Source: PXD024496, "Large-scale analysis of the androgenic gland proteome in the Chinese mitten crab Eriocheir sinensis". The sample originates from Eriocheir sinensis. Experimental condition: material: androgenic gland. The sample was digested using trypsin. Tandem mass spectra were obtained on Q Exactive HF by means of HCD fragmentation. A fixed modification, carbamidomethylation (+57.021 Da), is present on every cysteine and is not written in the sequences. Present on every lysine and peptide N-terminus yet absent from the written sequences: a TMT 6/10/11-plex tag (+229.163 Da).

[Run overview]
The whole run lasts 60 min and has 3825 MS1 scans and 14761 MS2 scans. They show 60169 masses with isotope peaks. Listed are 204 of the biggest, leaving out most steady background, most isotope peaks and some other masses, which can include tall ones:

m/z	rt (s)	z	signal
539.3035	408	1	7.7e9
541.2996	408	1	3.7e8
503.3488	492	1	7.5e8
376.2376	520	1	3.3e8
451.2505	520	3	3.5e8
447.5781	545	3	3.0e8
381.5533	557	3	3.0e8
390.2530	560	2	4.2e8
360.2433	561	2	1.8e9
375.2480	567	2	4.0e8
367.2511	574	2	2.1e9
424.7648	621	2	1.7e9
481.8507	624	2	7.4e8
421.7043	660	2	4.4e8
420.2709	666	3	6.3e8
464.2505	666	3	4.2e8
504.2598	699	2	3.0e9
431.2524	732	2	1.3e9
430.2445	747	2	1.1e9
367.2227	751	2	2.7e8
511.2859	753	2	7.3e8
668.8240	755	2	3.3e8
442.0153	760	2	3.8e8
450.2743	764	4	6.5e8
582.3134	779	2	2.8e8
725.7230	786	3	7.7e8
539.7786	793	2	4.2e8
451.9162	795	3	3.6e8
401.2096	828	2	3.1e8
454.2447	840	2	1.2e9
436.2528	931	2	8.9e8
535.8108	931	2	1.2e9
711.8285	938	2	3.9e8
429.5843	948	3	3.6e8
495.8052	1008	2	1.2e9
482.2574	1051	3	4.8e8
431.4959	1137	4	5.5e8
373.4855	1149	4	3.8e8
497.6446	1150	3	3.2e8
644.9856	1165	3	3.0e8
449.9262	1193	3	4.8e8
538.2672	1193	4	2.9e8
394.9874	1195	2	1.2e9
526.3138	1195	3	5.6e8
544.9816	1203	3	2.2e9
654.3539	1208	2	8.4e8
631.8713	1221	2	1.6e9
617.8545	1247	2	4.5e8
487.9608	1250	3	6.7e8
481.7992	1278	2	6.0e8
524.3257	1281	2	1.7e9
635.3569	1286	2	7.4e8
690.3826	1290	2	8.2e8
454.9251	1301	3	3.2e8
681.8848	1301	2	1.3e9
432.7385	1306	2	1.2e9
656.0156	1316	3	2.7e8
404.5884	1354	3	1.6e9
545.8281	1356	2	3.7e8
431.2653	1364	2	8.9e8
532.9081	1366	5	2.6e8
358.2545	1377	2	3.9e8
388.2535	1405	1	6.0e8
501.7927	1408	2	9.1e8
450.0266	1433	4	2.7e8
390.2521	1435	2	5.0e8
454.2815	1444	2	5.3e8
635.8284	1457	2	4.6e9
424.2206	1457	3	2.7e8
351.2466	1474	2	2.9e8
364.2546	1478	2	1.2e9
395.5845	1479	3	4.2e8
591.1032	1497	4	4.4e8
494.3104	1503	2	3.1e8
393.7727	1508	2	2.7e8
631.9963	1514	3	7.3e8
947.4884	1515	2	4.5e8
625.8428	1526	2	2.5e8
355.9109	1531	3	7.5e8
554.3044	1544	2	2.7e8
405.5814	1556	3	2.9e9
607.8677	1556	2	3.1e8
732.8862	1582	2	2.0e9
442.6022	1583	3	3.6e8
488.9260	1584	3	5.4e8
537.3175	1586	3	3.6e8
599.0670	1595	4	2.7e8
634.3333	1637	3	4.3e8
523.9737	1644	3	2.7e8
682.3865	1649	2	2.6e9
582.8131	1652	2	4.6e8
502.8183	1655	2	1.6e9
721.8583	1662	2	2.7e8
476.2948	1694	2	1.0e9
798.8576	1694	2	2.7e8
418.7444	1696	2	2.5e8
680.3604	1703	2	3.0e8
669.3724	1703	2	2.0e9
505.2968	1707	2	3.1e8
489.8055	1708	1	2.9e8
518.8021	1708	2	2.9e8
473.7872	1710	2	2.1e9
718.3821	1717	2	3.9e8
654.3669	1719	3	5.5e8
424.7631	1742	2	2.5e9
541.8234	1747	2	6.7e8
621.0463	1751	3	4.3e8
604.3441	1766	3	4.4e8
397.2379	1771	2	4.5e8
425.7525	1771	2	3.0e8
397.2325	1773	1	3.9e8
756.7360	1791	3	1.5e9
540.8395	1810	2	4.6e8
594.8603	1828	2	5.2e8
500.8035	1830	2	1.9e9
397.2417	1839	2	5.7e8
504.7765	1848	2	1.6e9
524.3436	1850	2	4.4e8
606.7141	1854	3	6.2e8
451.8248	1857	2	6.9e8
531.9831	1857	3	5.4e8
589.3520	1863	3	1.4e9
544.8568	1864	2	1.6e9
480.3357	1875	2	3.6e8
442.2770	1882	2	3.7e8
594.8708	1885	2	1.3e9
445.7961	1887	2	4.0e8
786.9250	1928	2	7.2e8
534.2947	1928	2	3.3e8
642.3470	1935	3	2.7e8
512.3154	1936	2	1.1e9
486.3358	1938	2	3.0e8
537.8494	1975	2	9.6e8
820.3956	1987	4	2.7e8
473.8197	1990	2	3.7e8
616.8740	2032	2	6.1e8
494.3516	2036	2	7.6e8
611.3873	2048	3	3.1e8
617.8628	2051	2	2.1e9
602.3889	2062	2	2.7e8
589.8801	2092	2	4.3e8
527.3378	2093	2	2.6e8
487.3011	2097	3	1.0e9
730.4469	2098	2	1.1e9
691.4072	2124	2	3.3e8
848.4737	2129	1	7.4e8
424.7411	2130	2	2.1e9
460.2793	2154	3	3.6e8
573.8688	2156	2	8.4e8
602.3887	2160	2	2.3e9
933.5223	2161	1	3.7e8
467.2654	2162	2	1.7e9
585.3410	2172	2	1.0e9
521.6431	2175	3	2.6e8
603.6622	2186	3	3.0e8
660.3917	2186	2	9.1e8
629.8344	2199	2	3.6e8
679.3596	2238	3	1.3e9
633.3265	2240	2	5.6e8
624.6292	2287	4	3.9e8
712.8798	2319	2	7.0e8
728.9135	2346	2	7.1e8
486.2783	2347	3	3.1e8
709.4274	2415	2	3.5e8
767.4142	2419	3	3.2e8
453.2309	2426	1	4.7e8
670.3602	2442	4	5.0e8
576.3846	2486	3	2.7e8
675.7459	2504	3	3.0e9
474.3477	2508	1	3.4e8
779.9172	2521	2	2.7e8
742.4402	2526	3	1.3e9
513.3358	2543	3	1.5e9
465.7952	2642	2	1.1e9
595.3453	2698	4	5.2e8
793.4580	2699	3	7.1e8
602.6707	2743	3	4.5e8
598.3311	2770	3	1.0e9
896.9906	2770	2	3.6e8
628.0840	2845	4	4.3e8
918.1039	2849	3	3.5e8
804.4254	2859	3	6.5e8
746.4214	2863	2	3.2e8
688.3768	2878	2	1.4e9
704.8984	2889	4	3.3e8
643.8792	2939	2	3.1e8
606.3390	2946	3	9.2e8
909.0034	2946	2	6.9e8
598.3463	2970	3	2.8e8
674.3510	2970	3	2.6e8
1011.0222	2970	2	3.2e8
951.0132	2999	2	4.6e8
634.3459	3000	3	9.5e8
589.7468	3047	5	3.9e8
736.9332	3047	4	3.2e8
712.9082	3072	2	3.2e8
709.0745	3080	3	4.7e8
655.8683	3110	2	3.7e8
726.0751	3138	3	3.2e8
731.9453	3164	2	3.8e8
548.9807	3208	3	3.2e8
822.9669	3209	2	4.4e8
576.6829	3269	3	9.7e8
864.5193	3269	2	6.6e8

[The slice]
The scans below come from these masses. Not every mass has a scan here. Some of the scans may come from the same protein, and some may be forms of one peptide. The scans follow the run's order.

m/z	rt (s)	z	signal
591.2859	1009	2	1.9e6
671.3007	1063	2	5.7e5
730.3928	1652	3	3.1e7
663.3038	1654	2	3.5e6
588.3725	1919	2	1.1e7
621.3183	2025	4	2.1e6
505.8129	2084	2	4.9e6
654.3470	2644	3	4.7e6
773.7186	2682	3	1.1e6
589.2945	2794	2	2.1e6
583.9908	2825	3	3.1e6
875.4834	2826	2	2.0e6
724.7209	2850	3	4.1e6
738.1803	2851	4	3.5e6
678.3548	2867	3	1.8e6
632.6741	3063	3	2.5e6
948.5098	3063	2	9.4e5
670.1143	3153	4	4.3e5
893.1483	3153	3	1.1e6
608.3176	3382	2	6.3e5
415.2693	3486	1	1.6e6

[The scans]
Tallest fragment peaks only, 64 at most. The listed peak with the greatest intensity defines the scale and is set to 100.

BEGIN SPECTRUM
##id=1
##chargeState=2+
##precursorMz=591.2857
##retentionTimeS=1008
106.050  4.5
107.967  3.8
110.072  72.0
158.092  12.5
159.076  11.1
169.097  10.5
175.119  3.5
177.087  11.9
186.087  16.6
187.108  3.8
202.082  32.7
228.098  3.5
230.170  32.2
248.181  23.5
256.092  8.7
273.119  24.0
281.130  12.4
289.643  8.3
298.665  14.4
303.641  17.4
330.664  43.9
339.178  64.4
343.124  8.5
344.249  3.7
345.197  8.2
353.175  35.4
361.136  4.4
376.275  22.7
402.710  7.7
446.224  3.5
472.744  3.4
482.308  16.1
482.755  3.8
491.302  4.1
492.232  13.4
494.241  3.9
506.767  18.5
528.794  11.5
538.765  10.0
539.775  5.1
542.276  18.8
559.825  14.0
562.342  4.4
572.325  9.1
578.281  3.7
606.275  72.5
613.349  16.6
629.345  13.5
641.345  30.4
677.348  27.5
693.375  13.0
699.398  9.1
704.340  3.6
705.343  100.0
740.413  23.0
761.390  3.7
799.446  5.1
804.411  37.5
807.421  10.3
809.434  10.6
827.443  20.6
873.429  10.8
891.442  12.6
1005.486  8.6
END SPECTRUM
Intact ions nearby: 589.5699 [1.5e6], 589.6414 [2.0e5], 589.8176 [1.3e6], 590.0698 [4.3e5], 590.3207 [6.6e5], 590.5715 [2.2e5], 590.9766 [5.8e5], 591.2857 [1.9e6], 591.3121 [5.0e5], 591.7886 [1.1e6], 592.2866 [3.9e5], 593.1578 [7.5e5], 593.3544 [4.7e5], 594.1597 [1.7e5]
Proposed peptides: {"DM[Oxidation]NVVSNAS": "very high"}
Peak labels: 705.343 is b4, 606.275 is b3, 804.411 is b5, 230.170 is whole tag, 641.345 is b4-CH4SO, 677.348 is a4, 273.119 is y3-H2O, 740.413 is b5-CH4SO, 827.443 is b6-CH4SO, 542.276 is b3-CH4SO, 492.232 is b2, 891.442 is b6, 177.087 is y2, 159.076 is y2-H2O, 873.429 is b6-H2O, 1005.486 is b7, 345.197 is b1, 106.050 is y1, 361.136 is y4-NH3, 578.281 is a3

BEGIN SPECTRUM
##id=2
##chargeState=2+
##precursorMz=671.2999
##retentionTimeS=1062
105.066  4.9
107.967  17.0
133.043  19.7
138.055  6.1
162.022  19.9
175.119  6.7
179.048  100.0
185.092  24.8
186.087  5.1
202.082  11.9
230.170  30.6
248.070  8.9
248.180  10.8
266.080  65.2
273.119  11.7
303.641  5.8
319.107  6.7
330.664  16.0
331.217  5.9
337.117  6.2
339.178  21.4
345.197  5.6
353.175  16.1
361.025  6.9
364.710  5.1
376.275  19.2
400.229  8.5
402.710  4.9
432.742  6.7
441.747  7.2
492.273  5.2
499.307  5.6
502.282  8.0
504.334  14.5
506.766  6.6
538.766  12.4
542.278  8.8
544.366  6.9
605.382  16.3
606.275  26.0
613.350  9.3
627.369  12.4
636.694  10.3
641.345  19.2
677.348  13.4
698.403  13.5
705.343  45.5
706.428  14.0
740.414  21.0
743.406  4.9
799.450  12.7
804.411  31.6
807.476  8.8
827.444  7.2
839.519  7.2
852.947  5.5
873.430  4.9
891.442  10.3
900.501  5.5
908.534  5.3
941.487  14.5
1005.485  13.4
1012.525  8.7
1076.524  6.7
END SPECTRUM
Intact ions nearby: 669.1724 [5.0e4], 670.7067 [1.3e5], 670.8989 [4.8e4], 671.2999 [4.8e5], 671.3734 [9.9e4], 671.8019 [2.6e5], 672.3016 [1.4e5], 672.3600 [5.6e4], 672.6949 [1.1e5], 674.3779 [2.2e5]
Against scan 1, this peptide measures about 160.03 Da heavier. Shared peaks include scan 1's b1, b3, b4, b5, b6 and b7. Moved by the same mass: scan 1's y1 to 266.080 (y2 here), y2 to 337.117 (y3 here).
Proposed peptides: {"DM[Oxidation]NVVSNASC": "very high"}
Peak labels: 179.048 is y1, 266.080 is y2, 705.343 is b4, 804.411 is b5, 230.170 is whole tag, 606.275 is b3, 740.414 is b5-CH4SO, 133.043 is imm C(cam), 641.345 is b4-CH4SO, 941.487 is b7-CH4SO, 1005.485 is b7, 677.348 is a4, 273.119 is internal-SNA, 891.442 is b6, 248.070 is y2-H2O, 542.278 is b3-CH4SO, 1012.525 is b8-CH4SO, 827.444 is b6-CH4SO, 319.107 is y3-H2O, 1076.524 is b8, 337.117 is y3, 345.197 is b1, 873.430 is b6-H2O

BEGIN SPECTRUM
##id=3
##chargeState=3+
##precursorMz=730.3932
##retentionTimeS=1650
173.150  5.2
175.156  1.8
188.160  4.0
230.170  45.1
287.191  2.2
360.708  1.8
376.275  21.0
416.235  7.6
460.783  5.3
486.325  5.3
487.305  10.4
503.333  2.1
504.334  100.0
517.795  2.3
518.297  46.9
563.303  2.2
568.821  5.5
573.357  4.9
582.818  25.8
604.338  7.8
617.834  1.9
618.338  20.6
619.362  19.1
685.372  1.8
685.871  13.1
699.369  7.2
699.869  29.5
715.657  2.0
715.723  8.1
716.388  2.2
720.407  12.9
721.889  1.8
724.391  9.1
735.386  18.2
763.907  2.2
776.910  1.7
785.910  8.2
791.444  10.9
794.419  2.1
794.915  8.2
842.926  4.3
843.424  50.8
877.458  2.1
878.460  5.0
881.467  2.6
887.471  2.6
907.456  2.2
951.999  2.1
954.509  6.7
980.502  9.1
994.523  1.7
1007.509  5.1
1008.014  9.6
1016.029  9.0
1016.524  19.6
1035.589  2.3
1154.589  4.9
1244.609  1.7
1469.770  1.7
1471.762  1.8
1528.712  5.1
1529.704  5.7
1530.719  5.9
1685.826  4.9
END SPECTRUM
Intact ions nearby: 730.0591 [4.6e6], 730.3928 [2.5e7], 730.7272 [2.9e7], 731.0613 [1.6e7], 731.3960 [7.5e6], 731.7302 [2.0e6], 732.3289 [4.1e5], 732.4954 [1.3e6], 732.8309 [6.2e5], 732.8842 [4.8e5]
Proposed peptides: {"GEFKDEAYATN[Deamidated]QK": "very high"}
Peak labels: 504.334 is y2, 843.424 is b11++, 518.297 is b5++, 230.170 is whole tag, 699.869 is b8++, 582.818 is b6++, 376.275 is y1, 618.338 is b7++, 619.362 is y3, 735.386 is b9++, 720.407 is y4, 791.444 is y5, 487.305 is y2-NH3, 724.391 is parent-H2O+++, 785.910 is b10++, 416.235 is b2, 954.509 is y6, 486.325 is y2-H2O, 460.783 is b4++, 1154.589 is y8, 1685.826 is b11, 887.471 is y11++, 1035.589 is b5, 563.303 is b3, 287.191 is b1, 907.456 is b12++, 951.999 is y12++, 360.708 is y4++, 776.910 is b10-H2O++, 1469.770 is b9

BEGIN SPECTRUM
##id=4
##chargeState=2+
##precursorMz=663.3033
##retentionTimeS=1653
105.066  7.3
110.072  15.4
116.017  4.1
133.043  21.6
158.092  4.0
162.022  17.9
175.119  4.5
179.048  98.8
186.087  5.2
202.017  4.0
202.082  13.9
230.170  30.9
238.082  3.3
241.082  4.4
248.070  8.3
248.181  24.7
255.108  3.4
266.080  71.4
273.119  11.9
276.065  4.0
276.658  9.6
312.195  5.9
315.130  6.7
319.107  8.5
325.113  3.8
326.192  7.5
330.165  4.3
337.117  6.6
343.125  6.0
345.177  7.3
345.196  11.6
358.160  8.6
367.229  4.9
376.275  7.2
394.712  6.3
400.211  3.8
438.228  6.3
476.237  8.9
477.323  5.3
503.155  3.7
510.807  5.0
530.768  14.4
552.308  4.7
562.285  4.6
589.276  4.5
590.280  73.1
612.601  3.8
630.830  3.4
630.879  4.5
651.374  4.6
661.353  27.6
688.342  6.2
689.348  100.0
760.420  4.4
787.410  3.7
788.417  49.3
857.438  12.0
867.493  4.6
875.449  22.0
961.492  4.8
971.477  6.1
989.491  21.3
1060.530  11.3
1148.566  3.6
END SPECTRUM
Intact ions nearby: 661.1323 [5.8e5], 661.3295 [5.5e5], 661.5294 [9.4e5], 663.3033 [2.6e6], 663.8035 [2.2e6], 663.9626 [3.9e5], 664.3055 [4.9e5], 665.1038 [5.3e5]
Relative to scan 2, this peptide measures about 15.99 Da lighter. Recurring here: that scan's b1, y1, y2 and y3. Shifted by that mass: that scan's b3 to 590.280, b4 to 689.348, b5 to 788.417, b6 to 875.449, b7 to 989.491.
Proposed peptides: {"DMNVVSNASC": "very high"}
Peak labels: 689.348 is b4, 179.048 is y1, 590.280 is b3, 266.080 is y2, 788.417 is b5, 230.170 is whole tag, 661.353 is a4, 875.449 is b6, 133.043 is imm C(cam), 989.491 is b7, 202.082 is internal-SN, 857.438 is b6-H2O, 273.119 is internal-SNA, 345.196 is b1, 1060.530 is b8, 476.237 is b2, 319.107 is y3-H2O, 248.070 is y2-H2O, 337.117 is y3, 971.477 is b7-H2O, 186.087 is internal-NA, 961.492 is a7, 562.285 is a3, 760.420 is a5, 158.092 is internal-NA-CO, 255.108 is internal-SNA-H2O

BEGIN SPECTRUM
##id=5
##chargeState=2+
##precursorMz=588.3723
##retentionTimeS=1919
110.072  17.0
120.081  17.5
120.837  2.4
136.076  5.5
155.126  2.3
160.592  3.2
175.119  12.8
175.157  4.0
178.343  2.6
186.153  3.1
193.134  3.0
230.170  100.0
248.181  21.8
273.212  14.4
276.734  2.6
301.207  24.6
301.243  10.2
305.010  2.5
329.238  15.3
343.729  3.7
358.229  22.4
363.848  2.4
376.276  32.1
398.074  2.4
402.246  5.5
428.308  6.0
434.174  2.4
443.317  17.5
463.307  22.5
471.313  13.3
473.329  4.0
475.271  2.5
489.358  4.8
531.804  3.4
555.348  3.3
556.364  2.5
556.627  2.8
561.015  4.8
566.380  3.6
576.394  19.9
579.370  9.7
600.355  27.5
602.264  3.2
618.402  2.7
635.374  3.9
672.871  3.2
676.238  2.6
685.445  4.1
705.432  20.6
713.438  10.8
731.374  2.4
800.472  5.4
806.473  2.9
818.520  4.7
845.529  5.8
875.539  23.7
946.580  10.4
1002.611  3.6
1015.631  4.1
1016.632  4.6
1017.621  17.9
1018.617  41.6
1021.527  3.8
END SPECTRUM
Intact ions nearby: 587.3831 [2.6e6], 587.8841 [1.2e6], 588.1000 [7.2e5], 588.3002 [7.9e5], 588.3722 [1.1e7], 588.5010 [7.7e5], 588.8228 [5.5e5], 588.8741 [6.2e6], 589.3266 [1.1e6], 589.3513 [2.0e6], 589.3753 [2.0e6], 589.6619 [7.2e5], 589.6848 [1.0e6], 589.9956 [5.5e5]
Proposed peptides: {"AGIQ[Deamidated]LSK": "very high"}
Peak labels: 230.170 is whole tag, 376.276 is y1, 600.355 is b4, 301.207 is b1, 875.539 is y6, 463.307 is y2, 358.229 is b2, 705.432 is y4, 576.394 is y3, 443.317 is a3, 273.212 is a1, 471.313 is b3, 713.438 is b5, 579.370 is parent-H2O++, 800.472 is b6, 818.520 is y5, 685.445 is a5

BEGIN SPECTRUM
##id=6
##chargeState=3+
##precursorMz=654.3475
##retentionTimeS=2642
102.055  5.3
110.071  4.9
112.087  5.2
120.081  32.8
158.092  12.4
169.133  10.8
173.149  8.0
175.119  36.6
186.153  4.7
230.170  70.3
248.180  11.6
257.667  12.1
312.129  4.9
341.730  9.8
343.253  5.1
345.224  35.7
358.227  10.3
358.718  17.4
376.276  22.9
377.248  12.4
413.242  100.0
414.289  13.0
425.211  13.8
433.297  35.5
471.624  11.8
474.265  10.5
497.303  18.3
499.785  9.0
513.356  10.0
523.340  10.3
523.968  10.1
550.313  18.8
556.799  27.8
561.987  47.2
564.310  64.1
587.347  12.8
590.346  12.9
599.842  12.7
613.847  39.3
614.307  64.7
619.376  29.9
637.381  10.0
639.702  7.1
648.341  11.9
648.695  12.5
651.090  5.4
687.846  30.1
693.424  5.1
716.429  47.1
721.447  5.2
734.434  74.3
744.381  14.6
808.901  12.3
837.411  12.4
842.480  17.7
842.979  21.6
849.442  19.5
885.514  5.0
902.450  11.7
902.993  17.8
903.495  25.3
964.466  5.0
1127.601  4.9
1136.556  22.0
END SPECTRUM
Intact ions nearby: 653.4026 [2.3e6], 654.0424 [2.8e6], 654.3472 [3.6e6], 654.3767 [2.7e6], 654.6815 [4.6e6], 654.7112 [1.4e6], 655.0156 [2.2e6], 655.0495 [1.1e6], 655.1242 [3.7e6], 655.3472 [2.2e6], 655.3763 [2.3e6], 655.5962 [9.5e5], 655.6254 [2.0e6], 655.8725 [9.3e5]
Proposed peptides: {"QRPVDTADDFIEGLR": "very high"}
Peak labels: 413.242 is b5++, 734.434 is y6, 230.170 is whole tag, 614.307 is b9++, 175.119 is y1, 345.224 is y3, 120.081 is imm F, 687.846 is b10++, 556.799 is b8++, 1136.556 is y10, 849.442 is y7, 497.303 is b2-NH3, 744.381 is b11++, 587.347 is y5, 837.411 is b13++, 158.092 is y1-NH3, 808.901 is b12++, 257.667 is b2++, 648.341 is parent-H2O+++, 474.265 is y4, 358.227 is b1, 102.055 is imm E, 112.087 is imm R-NH3, 693.424 is b4-NH3, 964.466 is y8

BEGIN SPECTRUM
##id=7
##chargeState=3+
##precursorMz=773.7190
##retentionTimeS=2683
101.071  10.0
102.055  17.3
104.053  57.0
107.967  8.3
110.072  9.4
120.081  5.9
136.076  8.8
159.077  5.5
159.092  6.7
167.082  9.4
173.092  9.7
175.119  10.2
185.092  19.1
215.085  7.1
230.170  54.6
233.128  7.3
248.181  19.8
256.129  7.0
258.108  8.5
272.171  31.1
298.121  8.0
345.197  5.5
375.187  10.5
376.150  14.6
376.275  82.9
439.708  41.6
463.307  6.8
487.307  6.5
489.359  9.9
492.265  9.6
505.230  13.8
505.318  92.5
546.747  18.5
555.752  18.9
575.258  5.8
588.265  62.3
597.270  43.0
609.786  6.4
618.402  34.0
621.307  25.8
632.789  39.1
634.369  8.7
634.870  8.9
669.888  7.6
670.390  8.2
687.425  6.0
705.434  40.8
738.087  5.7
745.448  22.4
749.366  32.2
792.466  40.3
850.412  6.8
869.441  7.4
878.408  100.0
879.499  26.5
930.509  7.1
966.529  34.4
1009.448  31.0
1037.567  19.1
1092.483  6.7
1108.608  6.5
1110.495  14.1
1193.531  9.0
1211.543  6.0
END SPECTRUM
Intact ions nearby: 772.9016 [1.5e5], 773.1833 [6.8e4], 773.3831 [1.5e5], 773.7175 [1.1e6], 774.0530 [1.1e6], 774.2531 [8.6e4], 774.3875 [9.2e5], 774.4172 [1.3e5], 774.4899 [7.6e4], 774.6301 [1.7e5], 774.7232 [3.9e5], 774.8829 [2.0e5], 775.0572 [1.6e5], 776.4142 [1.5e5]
Proposed peptides: {"DFEQEMTTAASSSSLEK": "very high"}
Peak labels: 878.408 is b5, 505.318 is y2, 376.275 is y1, 104.053 is imm M, 230.170 is whole tag, 705.434 is y4, 792.466 is y5, 966.529 is y7, 618.402 is y3, 749.366 is b4, 1009.448 is b6, 879.499 is y6, 621.307 is b3, 1037.567 is y8, 102.055 is imm E, 1110.495 is b7, 375.187 is internal-SSSL, 101.071 is imm Q, 173.092 is internal-TA, 492.265 is b2, 1193.531 is b8-H2O, 258.108 is internal-EQ, 850.412 is a5, 1092.483 is b7-H2O, 487.307 is y2-H2O, 1108.608 is y9, 687.425 is y4-H2O, 1211.543 is b8, 120.081 is imm F, 345.197 is b1, 159.077 is internal-AS

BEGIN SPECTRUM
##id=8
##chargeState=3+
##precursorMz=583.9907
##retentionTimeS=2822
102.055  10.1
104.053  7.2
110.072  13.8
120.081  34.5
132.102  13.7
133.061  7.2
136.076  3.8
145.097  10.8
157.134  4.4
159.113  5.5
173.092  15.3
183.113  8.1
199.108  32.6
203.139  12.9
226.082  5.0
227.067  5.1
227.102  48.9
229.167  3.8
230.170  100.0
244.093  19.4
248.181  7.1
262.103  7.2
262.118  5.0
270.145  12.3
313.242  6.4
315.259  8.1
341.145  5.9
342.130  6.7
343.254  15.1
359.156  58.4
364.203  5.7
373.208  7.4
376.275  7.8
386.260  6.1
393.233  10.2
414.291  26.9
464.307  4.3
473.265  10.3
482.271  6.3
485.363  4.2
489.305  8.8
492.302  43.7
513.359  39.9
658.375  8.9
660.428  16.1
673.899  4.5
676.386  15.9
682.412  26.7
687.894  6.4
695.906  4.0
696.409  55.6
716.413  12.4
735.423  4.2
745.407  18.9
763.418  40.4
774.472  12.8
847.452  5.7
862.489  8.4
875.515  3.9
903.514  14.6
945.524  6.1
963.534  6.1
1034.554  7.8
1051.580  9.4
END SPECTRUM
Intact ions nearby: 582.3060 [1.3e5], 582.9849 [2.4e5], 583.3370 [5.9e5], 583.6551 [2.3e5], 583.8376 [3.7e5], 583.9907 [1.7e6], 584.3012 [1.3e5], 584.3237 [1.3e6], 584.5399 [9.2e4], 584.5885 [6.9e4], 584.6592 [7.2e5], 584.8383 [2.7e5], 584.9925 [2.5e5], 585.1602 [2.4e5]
Proposed peptides: {"IAVFNEMKPEN": "very high"}
Peak labels: 230.170 is whole tag, 359.156 is y3, 696.409 is b8++, 513.359 is b3, 120.081 is imm F, 414.291 is b2, 244.093 is y2-H2O, 660.428 is b4, 343.254 is b1, 903.514 is b6, 774.472 is b5, 716.413 is y4, 102.055 is imm E, 315.259 is a1, 1034.554 is b7, 262.103 is y2, 104.053 is imm M, 133.061 is y1, 342.130 is y3-NH3, 687.894 is b8-NH3++, 341.145 is y3-H2O, 847.452 is y5, 485.363 is a3, 875.515 is a6

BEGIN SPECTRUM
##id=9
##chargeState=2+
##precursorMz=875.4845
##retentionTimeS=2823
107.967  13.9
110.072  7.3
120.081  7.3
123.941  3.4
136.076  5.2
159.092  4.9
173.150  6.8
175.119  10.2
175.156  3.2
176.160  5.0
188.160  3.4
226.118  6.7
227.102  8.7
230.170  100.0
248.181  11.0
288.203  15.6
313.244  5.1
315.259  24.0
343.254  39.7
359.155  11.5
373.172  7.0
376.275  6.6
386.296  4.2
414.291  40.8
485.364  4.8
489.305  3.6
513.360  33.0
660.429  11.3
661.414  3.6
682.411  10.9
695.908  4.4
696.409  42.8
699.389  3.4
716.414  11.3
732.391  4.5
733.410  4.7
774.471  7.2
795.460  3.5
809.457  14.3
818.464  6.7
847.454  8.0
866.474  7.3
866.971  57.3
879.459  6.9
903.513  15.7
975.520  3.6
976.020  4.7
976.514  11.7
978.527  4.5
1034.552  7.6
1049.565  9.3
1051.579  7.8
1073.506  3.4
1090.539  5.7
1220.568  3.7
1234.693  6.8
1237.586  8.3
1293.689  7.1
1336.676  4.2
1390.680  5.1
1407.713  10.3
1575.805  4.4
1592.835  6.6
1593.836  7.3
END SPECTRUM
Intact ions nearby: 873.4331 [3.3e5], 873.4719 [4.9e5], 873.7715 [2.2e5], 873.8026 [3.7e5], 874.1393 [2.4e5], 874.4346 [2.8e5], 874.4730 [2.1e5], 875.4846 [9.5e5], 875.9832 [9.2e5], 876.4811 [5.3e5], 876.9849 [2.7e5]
Same neutral mass as scan 8, in a different charge state and at about the same time. Shared peaks include scan 8's b4, b5, b6, b7, b8++, y3, y4 and y5.
Proposed peptides: {"IAVFNEMKPEN": "very high"}
Peak labels: 230.170 is whole tag, 866.971 is parent-NH3++, 696.409 is b8++, 414.291 is b2, 343.254 is b1, 513.360 is b3, 315.259 is a1, 903.513 is b6, 809.457 is b10++, 359.155 is y3, 716.414 is y4, 660.429 is b4, 1407.713 is y10, 227.102 is internal-PE, 847.454 is y5, 1034.552 is b7, 120.081 is imm F, 866.474 is parent-H2O++, 774.471 is b5, 1090.539 is y7, 1390.680 is y10-NH3, 485.364 is a3, 732.391 is internal-NEMK, 1336.676 is y9, 386.296 is a2, 489.305 is internal-MK, 699.389 is y4-NH3, 1073.506 is y7-NH3

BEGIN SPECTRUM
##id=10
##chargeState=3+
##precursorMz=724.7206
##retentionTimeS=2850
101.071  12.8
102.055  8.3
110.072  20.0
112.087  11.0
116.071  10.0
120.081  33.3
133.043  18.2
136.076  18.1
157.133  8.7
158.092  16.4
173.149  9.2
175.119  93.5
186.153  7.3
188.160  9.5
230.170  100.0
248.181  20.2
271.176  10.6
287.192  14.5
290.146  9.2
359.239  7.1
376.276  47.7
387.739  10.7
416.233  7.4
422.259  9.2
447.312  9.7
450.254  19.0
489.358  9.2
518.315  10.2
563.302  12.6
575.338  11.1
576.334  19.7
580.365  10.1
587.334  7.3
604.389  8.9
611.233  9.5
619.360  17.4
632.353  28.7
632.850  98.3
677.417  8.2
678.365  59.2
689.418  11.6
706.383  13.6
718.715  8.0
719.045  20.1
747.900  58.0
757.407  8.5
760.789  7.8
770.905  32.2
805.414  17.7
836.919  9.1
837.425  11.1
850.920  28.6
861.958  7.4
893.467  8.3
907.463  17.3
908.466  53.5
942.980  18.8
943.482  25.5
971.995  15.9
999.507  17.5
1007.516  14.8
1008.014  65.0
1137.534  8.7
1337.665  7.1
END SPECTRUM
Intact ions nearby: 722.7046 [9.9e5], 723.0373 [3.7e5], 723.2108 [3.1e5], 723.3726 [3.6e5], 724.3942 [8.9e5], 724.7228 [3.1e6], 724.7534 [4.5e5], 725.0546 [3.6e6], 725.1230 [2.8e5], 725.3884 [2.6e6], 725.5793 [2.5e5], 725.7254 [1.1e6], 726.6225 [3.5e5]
Proposed peptides: {"GYLDKNDFECLALR": "very high"}
Peak labels: 230.170 is whole tag, 632.850 is b7++, 175.119 is y1, 678.365 is b4, 747.900 is y10++, 908.466 is y7, 120.081 is imm F, 770.905 is b9++, 632.353 is y5, 850.920 is b10++, 943.482 is y13++, 719.045 is parent-NH3+++, 450.254 is b2, 942.980 is b12++, 133.043 is imm C(cam), 136.076 is imm Y, 805.414 is y11++, 907.463 is b11++, 158.092 is y1-NH3, 287.192 is b1, 706.383 is b8++, 575.338 is b6++, 112.087 is imm R-NH3, 271.176 is y2-NH3, 518.315 is b5++, 422.259 is a2, 1137.534 is y9, 102.055 is imm E, 718.715 is parent-H2O+++, 861.958 is y12++, 587.334 is internal-DKN, 359.239 is y3

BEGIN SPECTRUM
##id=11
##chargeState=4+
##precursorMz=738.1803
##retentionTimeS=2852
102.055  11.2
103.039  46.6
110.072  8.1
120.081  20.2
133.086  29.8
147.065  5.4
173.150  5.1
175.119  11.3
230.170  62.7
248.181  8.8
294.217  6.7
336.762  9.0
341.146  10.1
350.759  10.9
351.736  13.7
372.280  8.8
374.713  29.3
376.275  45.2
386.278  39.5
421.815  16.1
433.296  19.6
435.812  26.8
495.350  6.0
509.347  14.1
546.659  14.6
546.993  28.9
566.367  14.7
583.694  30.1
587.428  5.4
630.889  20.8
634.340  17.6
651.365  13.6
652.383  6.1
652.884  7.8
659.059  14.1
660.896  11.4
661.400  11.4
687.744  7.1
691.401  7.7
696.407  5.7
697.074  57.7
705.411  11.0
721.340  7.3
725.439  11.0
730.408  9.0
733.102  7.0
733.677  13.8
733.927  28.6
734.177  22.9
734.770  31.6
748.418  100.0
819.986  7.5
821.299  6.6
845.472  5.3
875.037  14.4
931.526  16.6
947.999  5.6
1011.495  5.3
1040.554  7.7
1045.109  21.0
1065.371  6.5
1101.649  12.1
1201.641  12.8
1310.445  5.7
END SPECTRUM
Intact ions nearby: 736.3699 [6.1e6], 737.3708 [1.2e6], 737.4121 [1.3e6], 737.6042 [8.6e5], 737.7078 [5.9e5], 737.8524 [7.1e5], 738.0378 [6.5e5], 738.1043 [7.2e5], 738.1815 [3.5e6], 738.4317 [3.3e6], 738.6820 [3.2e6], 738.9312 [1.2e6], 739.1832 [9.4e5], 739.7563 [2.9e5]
Proposed peptides: {"KIAVFNEMKPENIPW[Dioxidation]GK": "high"}
Peak labels: 748.418 is y4, 230.170 is whole tag, 697.074 is b12+++, 376.275 is y1, 386.278 is b3++, 734.770 is b13+++, 583.694 is b9+++, 374.713 is y4++, 733.927 is parent-NH3++++, 435.812 is b4++, 734.177 is parent-NH3++++ isotope, 1045.109 is b12++, 630.889 is b7++, 120.081 is imm F, 433.296 is y2, 634.340 is y3-NH3, 566.367 is b6++, 875.037 is b9++, 509.347 is b5++, 659.059 is b11+++, 733.677 is parent-H2O++++, 651.365 is y3, 1201.641 is y8, 1101.649 is b13++, 102.055 is imm E, 350.759 is b2++, 341.146 is internal-PEN, 730.408 is y4-H2O, 1040.554 is y13++, 294.217 is b1++, 696.407 is b8++, 587.428 is b1, 845.472 is y10++

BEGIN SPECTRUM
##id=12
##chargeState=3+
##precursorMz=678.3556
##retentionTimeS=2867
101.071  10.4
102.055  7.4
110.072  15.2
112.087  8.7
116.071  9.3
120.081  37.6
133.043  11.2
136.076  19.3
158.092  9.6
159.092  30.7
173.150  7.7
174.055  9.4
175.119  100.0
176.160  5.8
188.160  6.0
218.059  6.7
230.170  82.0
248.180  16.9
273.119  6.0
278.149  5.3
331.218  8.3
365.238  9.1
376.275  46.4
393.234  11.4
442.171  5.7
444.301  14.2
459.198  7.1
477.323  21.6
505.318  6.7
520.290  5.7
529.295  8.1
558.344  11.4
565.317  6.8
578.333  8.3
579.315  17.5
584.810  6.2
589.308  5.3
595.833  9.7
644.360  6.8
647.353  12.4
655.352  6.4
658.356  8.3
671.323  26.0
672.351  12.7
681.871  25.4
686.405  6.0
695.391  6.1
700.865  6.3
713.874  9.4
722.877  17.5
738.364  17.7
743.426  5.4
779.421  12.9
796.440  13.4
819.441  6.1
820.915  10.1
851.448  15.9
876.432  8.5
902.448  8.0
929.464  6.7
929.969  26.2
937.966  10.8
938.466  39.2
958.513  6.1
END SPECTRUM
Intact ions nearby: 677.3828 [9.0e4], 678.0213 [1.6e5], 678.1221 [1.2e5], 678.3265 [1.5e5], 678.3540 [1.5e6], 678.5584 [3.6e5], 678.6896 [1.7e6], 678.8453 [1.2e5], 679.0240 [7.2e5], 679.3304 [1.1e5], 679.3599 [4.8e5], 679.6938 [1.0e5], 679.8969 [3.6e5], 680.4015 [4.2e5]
Proposed peptides: {"YYDKEWTLWDR": "very high"}
Peak labels: 175.119 is y1, 230.170 is whole tag, 159.092 is imm W, 929.969 is b10++, 671.323 is b3, 681.871 is y8++, 136.076 is imm Y, 579.315 is b5++, 722.877 is b7++, 779.421 is b8++, 672.351 is b6++, 393.234 is b1, 820.915 is y10++, 158.092 is y1-NH3, 713.874 is b7-H2O++, 365.238 is a1, 112.087 is imm R-NH3, 876.432 is y6, 102.055 is imm E, 459.198 is y3-NH3, 273.119 is y2-NH3, 589.308 is y4

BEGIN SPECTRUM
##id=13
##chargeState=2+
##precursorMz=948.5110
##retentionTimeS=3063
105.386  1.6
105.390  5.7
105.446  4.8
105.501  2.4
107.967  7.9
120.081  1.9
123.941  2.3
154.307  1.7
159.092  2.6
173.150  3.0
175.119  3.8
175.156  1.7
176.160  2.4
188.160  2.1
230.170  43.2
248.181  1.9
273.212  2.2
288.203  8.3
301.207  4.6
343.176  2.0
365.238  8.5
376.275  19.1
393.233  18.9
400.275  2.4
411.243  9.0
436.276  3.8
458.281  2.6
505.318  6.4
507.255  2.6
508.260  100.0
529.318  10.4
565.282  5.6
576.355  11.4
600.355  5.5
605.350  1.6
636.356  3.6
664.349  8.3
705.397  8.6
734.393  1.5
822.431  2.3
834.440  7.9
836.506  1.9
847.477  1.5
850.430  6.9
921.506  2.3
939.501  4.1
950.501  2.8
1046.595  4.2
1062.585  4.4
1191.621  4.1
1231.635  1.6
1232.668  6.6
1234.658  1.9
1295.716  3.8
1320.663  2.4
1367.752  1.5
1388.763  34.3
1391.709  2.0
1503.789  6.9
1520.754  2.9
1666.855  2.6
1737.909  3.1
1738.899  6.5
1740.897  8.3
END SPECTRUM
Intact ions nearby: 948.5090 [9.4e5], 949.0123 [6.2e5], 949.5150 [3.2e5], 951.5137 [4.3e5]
Proposed peptides: {"YN[Deamidated]GVWVLEEAEK": "very high"}
Peak labels: 508.260 is b2, 230.170 is whole tag, 1388.763 is y10, 376.275 is y1, 393.233 is b1, 576.355 is y3, 705.397 is y4, 365.238 is a1, 664.349 is b4, 834.440 is y5, 1503.789 is y11, 850.430 is b5, 1232.668 is y8, 505.318 is y2, 565.282 is b3, 1062.585 is b7, 1046.595 is y7, 1191.621 is b8, 939.501 is parent-H2O++, 636.356 is a4, 1520.754 is b11, 159.092 is imm W, 1320.663 is b9, 822.431 is a5, 343.176 is internal-GVW, 1391.709 is b10

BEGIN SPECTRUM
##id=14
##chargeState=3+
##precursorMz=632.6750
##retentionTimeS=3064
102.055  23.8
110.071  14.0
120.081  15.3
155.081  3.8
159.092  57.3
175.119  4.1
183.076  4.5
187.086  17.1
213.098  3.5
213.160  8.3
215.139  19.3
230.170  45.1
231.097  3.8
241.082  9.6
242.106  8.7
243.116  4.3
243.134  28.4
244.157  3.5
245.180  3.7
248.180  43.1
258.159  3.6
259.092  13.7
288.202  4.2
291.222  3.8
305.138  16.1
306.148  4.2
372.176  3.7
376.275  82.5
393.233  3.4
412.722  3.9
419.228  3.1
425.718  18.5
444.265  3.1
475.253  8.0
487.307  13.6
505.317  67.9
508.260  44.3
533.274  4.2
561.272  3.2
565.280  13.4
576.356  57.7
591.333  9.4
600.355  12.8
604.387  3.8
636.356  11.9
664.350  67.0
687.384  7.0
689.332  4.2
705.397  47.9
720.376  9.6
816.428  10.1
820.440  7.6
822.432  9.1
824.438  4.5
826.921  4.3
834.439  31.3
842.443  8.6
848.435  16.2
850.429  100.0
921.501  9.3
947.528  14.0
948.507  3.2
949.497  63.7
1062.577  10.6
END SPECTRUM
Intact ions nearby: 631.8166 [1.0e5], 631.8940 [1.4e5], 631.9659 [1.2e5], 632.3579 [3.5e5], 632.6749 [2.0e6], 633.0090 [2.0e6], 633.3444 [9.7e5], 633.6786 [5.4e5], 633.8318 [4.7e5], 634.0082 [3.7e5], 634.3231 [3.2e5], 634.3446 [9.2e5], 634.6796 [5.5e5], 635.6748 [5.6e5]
The same neutral mass as scan 13, in a different charge state and at about the same time. Recurring here: scan 13's b4, b5, b7, y1, y2, y3, y4 and y5.
Proposed peptides: {"YN[Deamidated]GVWVLEEAEK": "very high"}
Peak labels: 850.429 is b5, 376.275 is y1, 505.317 is y2, 664.350 is b4, 949.497 is b6, 576.356 is y3, 159.092 is imm W, 705.397 is y4, 230.170 is whole tag, 508.260 is b2, 834.439 is y5, 243.134 is internal-LE, 102.055 is imm E, 215.139 is internal-LE-CO, 947.528 is y6, 259.092 is internal-EE, 487.307 is y2-H2O, 565.280 is b3, 636.356 is a4, 1062.577 is b7, 816.428 is y5-H2O, 241.082 is internal-EE-H2O, 921.501 is a6, 822.432 is a5, 213.160 is internal-VL, 687.384 is y4-H2O, 231.097 is internal-EE-CO, 372.176 is internal-LEE, 244.157 is y2-H2O++, 393.233 is b1, 948.507 is parent++

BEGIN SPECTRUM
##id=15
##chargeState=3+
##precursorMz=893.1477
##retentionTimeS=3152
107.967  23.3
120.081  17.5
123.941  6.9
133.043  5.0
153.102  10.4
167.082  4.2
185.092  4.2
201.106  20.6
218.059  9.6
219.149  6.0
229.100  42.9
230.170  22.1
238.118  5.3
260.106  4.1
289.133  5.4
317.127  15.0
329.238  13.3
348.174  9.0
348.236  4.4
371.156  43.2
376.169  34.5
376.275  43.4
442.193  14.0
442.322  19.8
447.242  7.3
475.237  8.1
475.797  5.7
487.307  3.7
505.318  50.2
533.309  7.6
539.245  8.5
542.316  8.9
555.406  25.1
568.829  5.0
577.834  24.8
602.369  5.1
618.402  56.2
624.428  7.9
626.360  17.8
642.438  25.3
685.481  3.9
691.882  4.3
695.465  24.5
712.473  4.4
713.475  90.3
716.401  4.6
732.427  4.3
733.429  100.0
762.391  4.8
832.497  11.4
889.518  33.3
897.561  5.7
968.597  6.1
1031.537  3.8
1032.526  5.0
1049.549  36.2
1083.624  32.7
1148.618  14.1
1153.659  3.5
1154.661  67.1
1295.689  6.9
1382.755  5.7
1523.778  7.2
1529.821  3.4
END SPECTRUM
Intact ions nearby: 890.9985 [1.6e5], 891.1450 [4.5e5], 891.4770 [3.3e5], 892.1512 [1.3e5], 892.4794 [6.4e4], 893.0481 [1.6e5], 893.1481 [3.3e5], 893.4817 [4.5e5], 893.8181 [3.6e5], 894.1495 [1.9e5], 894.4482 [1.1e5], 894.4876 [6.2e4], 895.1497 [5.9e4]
Proposed peptides: {"VIISAPSADAPMFVCGVN[Deamidated]LEK": "very high"}
Peak labels: 733.429 is y4, 713.475 is b5, 1154.661 is b10, 618.402 is y3, 505.318 is y2, 376.275 is y1, 371.156 is internal-PSAD, 229.100 is internal-PM, 1049.549 is y7, 376.169 is internal-PMF, 889.518 is y6, 1083.624 is b9, 642.438 is b4, 555.406 is b3, 695.465 is b5-H2O, 230.170 is whole tag, 201.106 is internal-PM-CO, 442.322 is b2, 120.081 is imm F, 317.127 is internal-VCG, 1148.618 is y8, 442.193 is internal-PSADA, 329.238 is b1, 832.497 is y5, 218.059 is internal-CG, 539.245 is internal-PSADAP, 475.237 is internal-PMFV, 624.428 is b4-H2O, 1523.778 is y11, 1295.689 is y9, 968.597 is b8, 897.561 is b7, 1382.755 is b12, 133.043 is imm C(cam), 1032.526 is y7-NH3, 762.391 is y11++, 716.401 is y4-NH3, 185.092 is internal-PS, 167.082 is internal-PS-H2O, 260.106 is internal-VC, 685.481 is a5, 1031.537 is y7-H2O, 487.307 is y2-H2O, 1529.821 is b13

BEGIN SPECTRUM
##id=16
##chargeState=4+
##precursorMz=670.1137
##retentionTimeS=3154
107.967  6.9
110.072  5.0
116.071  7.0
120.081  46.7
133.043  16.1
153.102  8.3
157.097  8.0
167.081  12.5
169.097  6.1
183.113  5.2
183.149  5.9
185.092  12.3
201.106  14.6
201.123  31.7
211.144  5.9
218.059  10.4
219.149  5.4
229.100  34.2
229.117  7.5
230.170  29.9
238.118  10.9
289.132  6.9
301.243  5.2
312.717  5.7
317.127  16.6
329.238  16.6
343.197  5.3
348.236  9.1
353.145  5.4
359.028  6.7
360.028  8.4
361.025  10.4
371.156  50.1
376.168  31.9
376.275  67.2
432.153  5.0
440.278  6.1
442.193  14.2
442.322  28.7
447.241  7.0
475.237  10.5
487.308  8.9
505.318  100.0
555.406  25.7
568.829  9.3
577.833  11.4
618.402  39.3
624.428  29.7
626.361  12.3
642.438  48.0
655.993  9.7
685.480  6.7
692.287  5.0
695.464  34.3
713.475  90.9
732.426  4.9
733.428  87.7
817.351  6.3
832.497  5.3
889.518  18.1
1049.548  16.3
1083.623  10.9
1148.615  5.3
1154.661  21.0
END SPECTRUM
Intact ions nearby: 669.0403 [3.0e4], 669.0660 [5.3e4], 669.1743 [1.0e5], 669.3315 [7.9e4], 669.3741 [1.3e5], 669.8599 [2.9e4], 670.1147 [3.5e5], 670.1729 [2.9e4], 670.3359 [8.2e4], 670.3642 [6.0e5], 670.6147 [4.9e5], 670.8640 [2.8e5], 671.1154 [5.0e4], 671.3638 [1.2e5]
Same neutral mass as scan 15, in a different charge state and at about the same time. The peaks in common include scan 15's y1, y2, y3, y4, y5, y6, y7 and y8.
Proposed peptides: {"VIISAPSADAPMFVCGVN[Deamidated]LEK": "very high"}
Peak labels: 505.318 is y2, 713.475 is b5, 733.428 is y4, 376.275 is y1, 371.156 is internal-PSAD, 642.438 is b4, 120.081 is imm F, 618.402 is y3, 695.464 is b5-H2O, 229.100 is internal-PM, 376.168 is internal-PMF, 201.123 is internal-IS, 230.170 is whole tag, 624.428 is b4-H2O, 442.322 is b2, 555.406 is b3, 1154.661 is b10, 889.518 is y6, 329.238 is b1, 317.127 is internal-VCG, 1049.548 is y7, 133.043 is imm C(cam), 201.106 is internal-PM-CO, 442.193 is internal-PSADA, 167.081 is internal-PS-H2O, 185.092 is internal-PS, 1083.623 is b9, 475.237 is internal-PMFV, 218.059 is internal-CG, 487.308 is y2-H2O, 157.097 is internal-GV, 229.117 is internal-N[Deamidated]L, 685.480 is a5, 169.097 is internal-AP, 1148.615 is y8, 832.497 is y5, 301.243 is a1, 183.113 is internal-IS-H2O, 432.153 is internal-CGVN[Deamidated], 692.287 is internal-PMFVCG

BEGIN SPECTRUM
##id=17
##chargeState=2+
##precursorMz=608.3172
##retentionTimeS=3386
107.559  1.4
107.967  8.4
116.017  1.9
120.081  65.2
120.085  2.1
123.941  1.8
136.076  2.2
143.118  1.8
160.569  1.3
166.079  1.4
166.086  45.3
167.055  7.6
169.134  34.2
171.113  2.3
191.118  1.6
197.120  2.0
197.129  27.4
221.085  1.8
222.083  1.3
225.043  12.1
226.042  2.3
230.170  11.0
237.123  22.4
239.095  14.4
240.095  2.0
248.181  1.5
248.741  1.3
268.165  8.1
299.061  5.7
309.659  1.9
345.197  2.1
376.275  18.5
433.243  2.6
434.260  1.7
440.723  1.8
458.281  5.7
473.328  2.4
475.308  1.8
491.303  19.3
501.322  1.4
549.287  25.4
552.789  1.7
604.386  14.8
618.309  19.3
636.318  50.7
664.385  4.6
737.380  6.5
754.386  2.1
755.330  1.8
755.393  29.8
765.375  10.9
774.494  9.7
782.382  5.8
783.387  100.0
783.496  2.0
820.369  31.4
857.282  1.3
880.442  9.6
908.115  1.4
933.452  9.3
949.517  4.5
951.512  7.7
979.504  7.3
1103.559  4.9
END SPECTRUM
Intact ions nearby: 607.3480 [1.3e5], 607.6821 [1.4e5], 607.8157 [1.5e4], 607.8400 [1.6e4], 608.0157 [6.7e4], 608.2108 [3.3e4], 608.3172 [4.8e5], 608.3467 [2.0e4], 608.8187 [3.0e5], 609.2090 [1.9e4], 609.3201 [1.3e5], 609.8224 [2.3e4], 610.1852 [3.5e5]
Proposed peptides: {"GFDSFPVAF": "very high"}
Peak labels: 783.387 is b5, 120.081 is imm F, 636.318 is b4, 166.086 is y1, 169.134 is internal-PV-CO, 755.393 is a5, 197.129 is internal-PV, 549.287 is b3, 237.123 is y2, 618.309 is b4-H2O, 230.170 is whole tag, 765.375 is b5-H2O, 880.442 is b6, 268.165 is internal-PVA, 951.512 is a7, 979.504 is b7, 433.243 is y4, 171.113 is internal-VA, 143.118 is internal-VA-CO, 434.260 is b2

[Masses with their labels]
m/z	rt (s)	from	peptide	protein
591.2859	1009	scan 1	DM[Oxidation]NVVSNAS	Glyceraldehyde-3-phosphate dehydrogenase (D7RF64)
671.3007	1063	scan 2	DM[Oxidation]NVVSNASC	Glyceraldehyde-3-phosphate dehydrogenase (D7RF64)
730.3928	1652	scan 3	GEFKDEAYATN[Deamidated]QK	SCPc
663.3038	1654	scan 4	DMNVVSNASC	Glyceraldehyde-3-phosphate dehydrogenase (D7RF64)
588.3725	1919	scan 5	AGIQ[Deamidated]LSK	Glyceraldehyde-3-phosphate dehydrogenase (D7RF64)
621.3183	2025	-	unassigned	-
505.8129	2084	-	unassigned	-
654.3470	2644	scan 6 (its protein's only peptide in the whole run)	QRPVDTADDFIEGLR	Myosin essential light chain (I6LKT3) (rests on one peptide)
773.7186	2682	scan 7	DFEQEMTTAASSSSLEK	Beta-actin (A0A2D1N4Z5)
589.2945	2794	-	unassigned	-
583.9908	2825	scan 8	IAVFNEMKPEN	Glyceraldehyde-3-phosphate dehydrogenase (D7RF64)
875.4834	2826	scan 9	IAVFNEMKPEN	Glyceraldehyde-3-phosphate dehydrogenase (D7RF64)
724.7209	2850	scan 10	GYLDKNDFECLALR	SCPc
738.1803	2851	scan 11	KIAVFNEMKPENIPW[Dioxidation]GK	Glyceraldehyde-3-phosphate dehydrogenase (D7RF64)
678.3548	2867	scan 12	YYDKEWTLWDR	E1 ubiquitin-activating enzyme (M9NPG8)
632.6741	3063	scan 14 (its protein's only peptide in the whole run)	YN[Deamidated]GVWVLEEAEK	Calnexin (A0A193DUV6) (rests on one peptide)
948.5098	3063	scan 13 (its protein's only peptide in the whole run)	YN[Deamidated]GVWVLEEAEK	Calnexin (A0A193DUV6) (rests on one peptide)
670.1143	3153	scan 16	VIISAPSADAPMFVCGVN[Deamidated]LEK	Glyceraldehyde-3-phosphate dehydrogenase (D7RF64)
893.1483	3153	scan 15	VIISAPSADAPMFVCGVN[Deamidated]LEK	Glyceraldehyde-3-phosphate dehydrogenase (D7RF64)
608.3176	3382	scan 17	GFDSFPVAF	SCPc
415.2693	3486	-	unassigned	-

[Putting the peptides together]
- Scans 1, 2, 4, 5, 8, 9, 11, 15 and 16: 6 peptides of Glyceraldehyde-3-phosphate dehydrogenase (D7RF64, Eriocheir sinensis). These scans cover residues 70-86, 116-136, 140-149 and 296-302 of its 333 residues.
- Scans 3, 10 and 17: 3 peptides of Sarcoplasmic calcium-binding protein variant c (SCPc, A0A0B5JJZ2, Eriocheir sinensis). These scans cover residues 23-36, 44-56 and 94-102 of its 193 residues.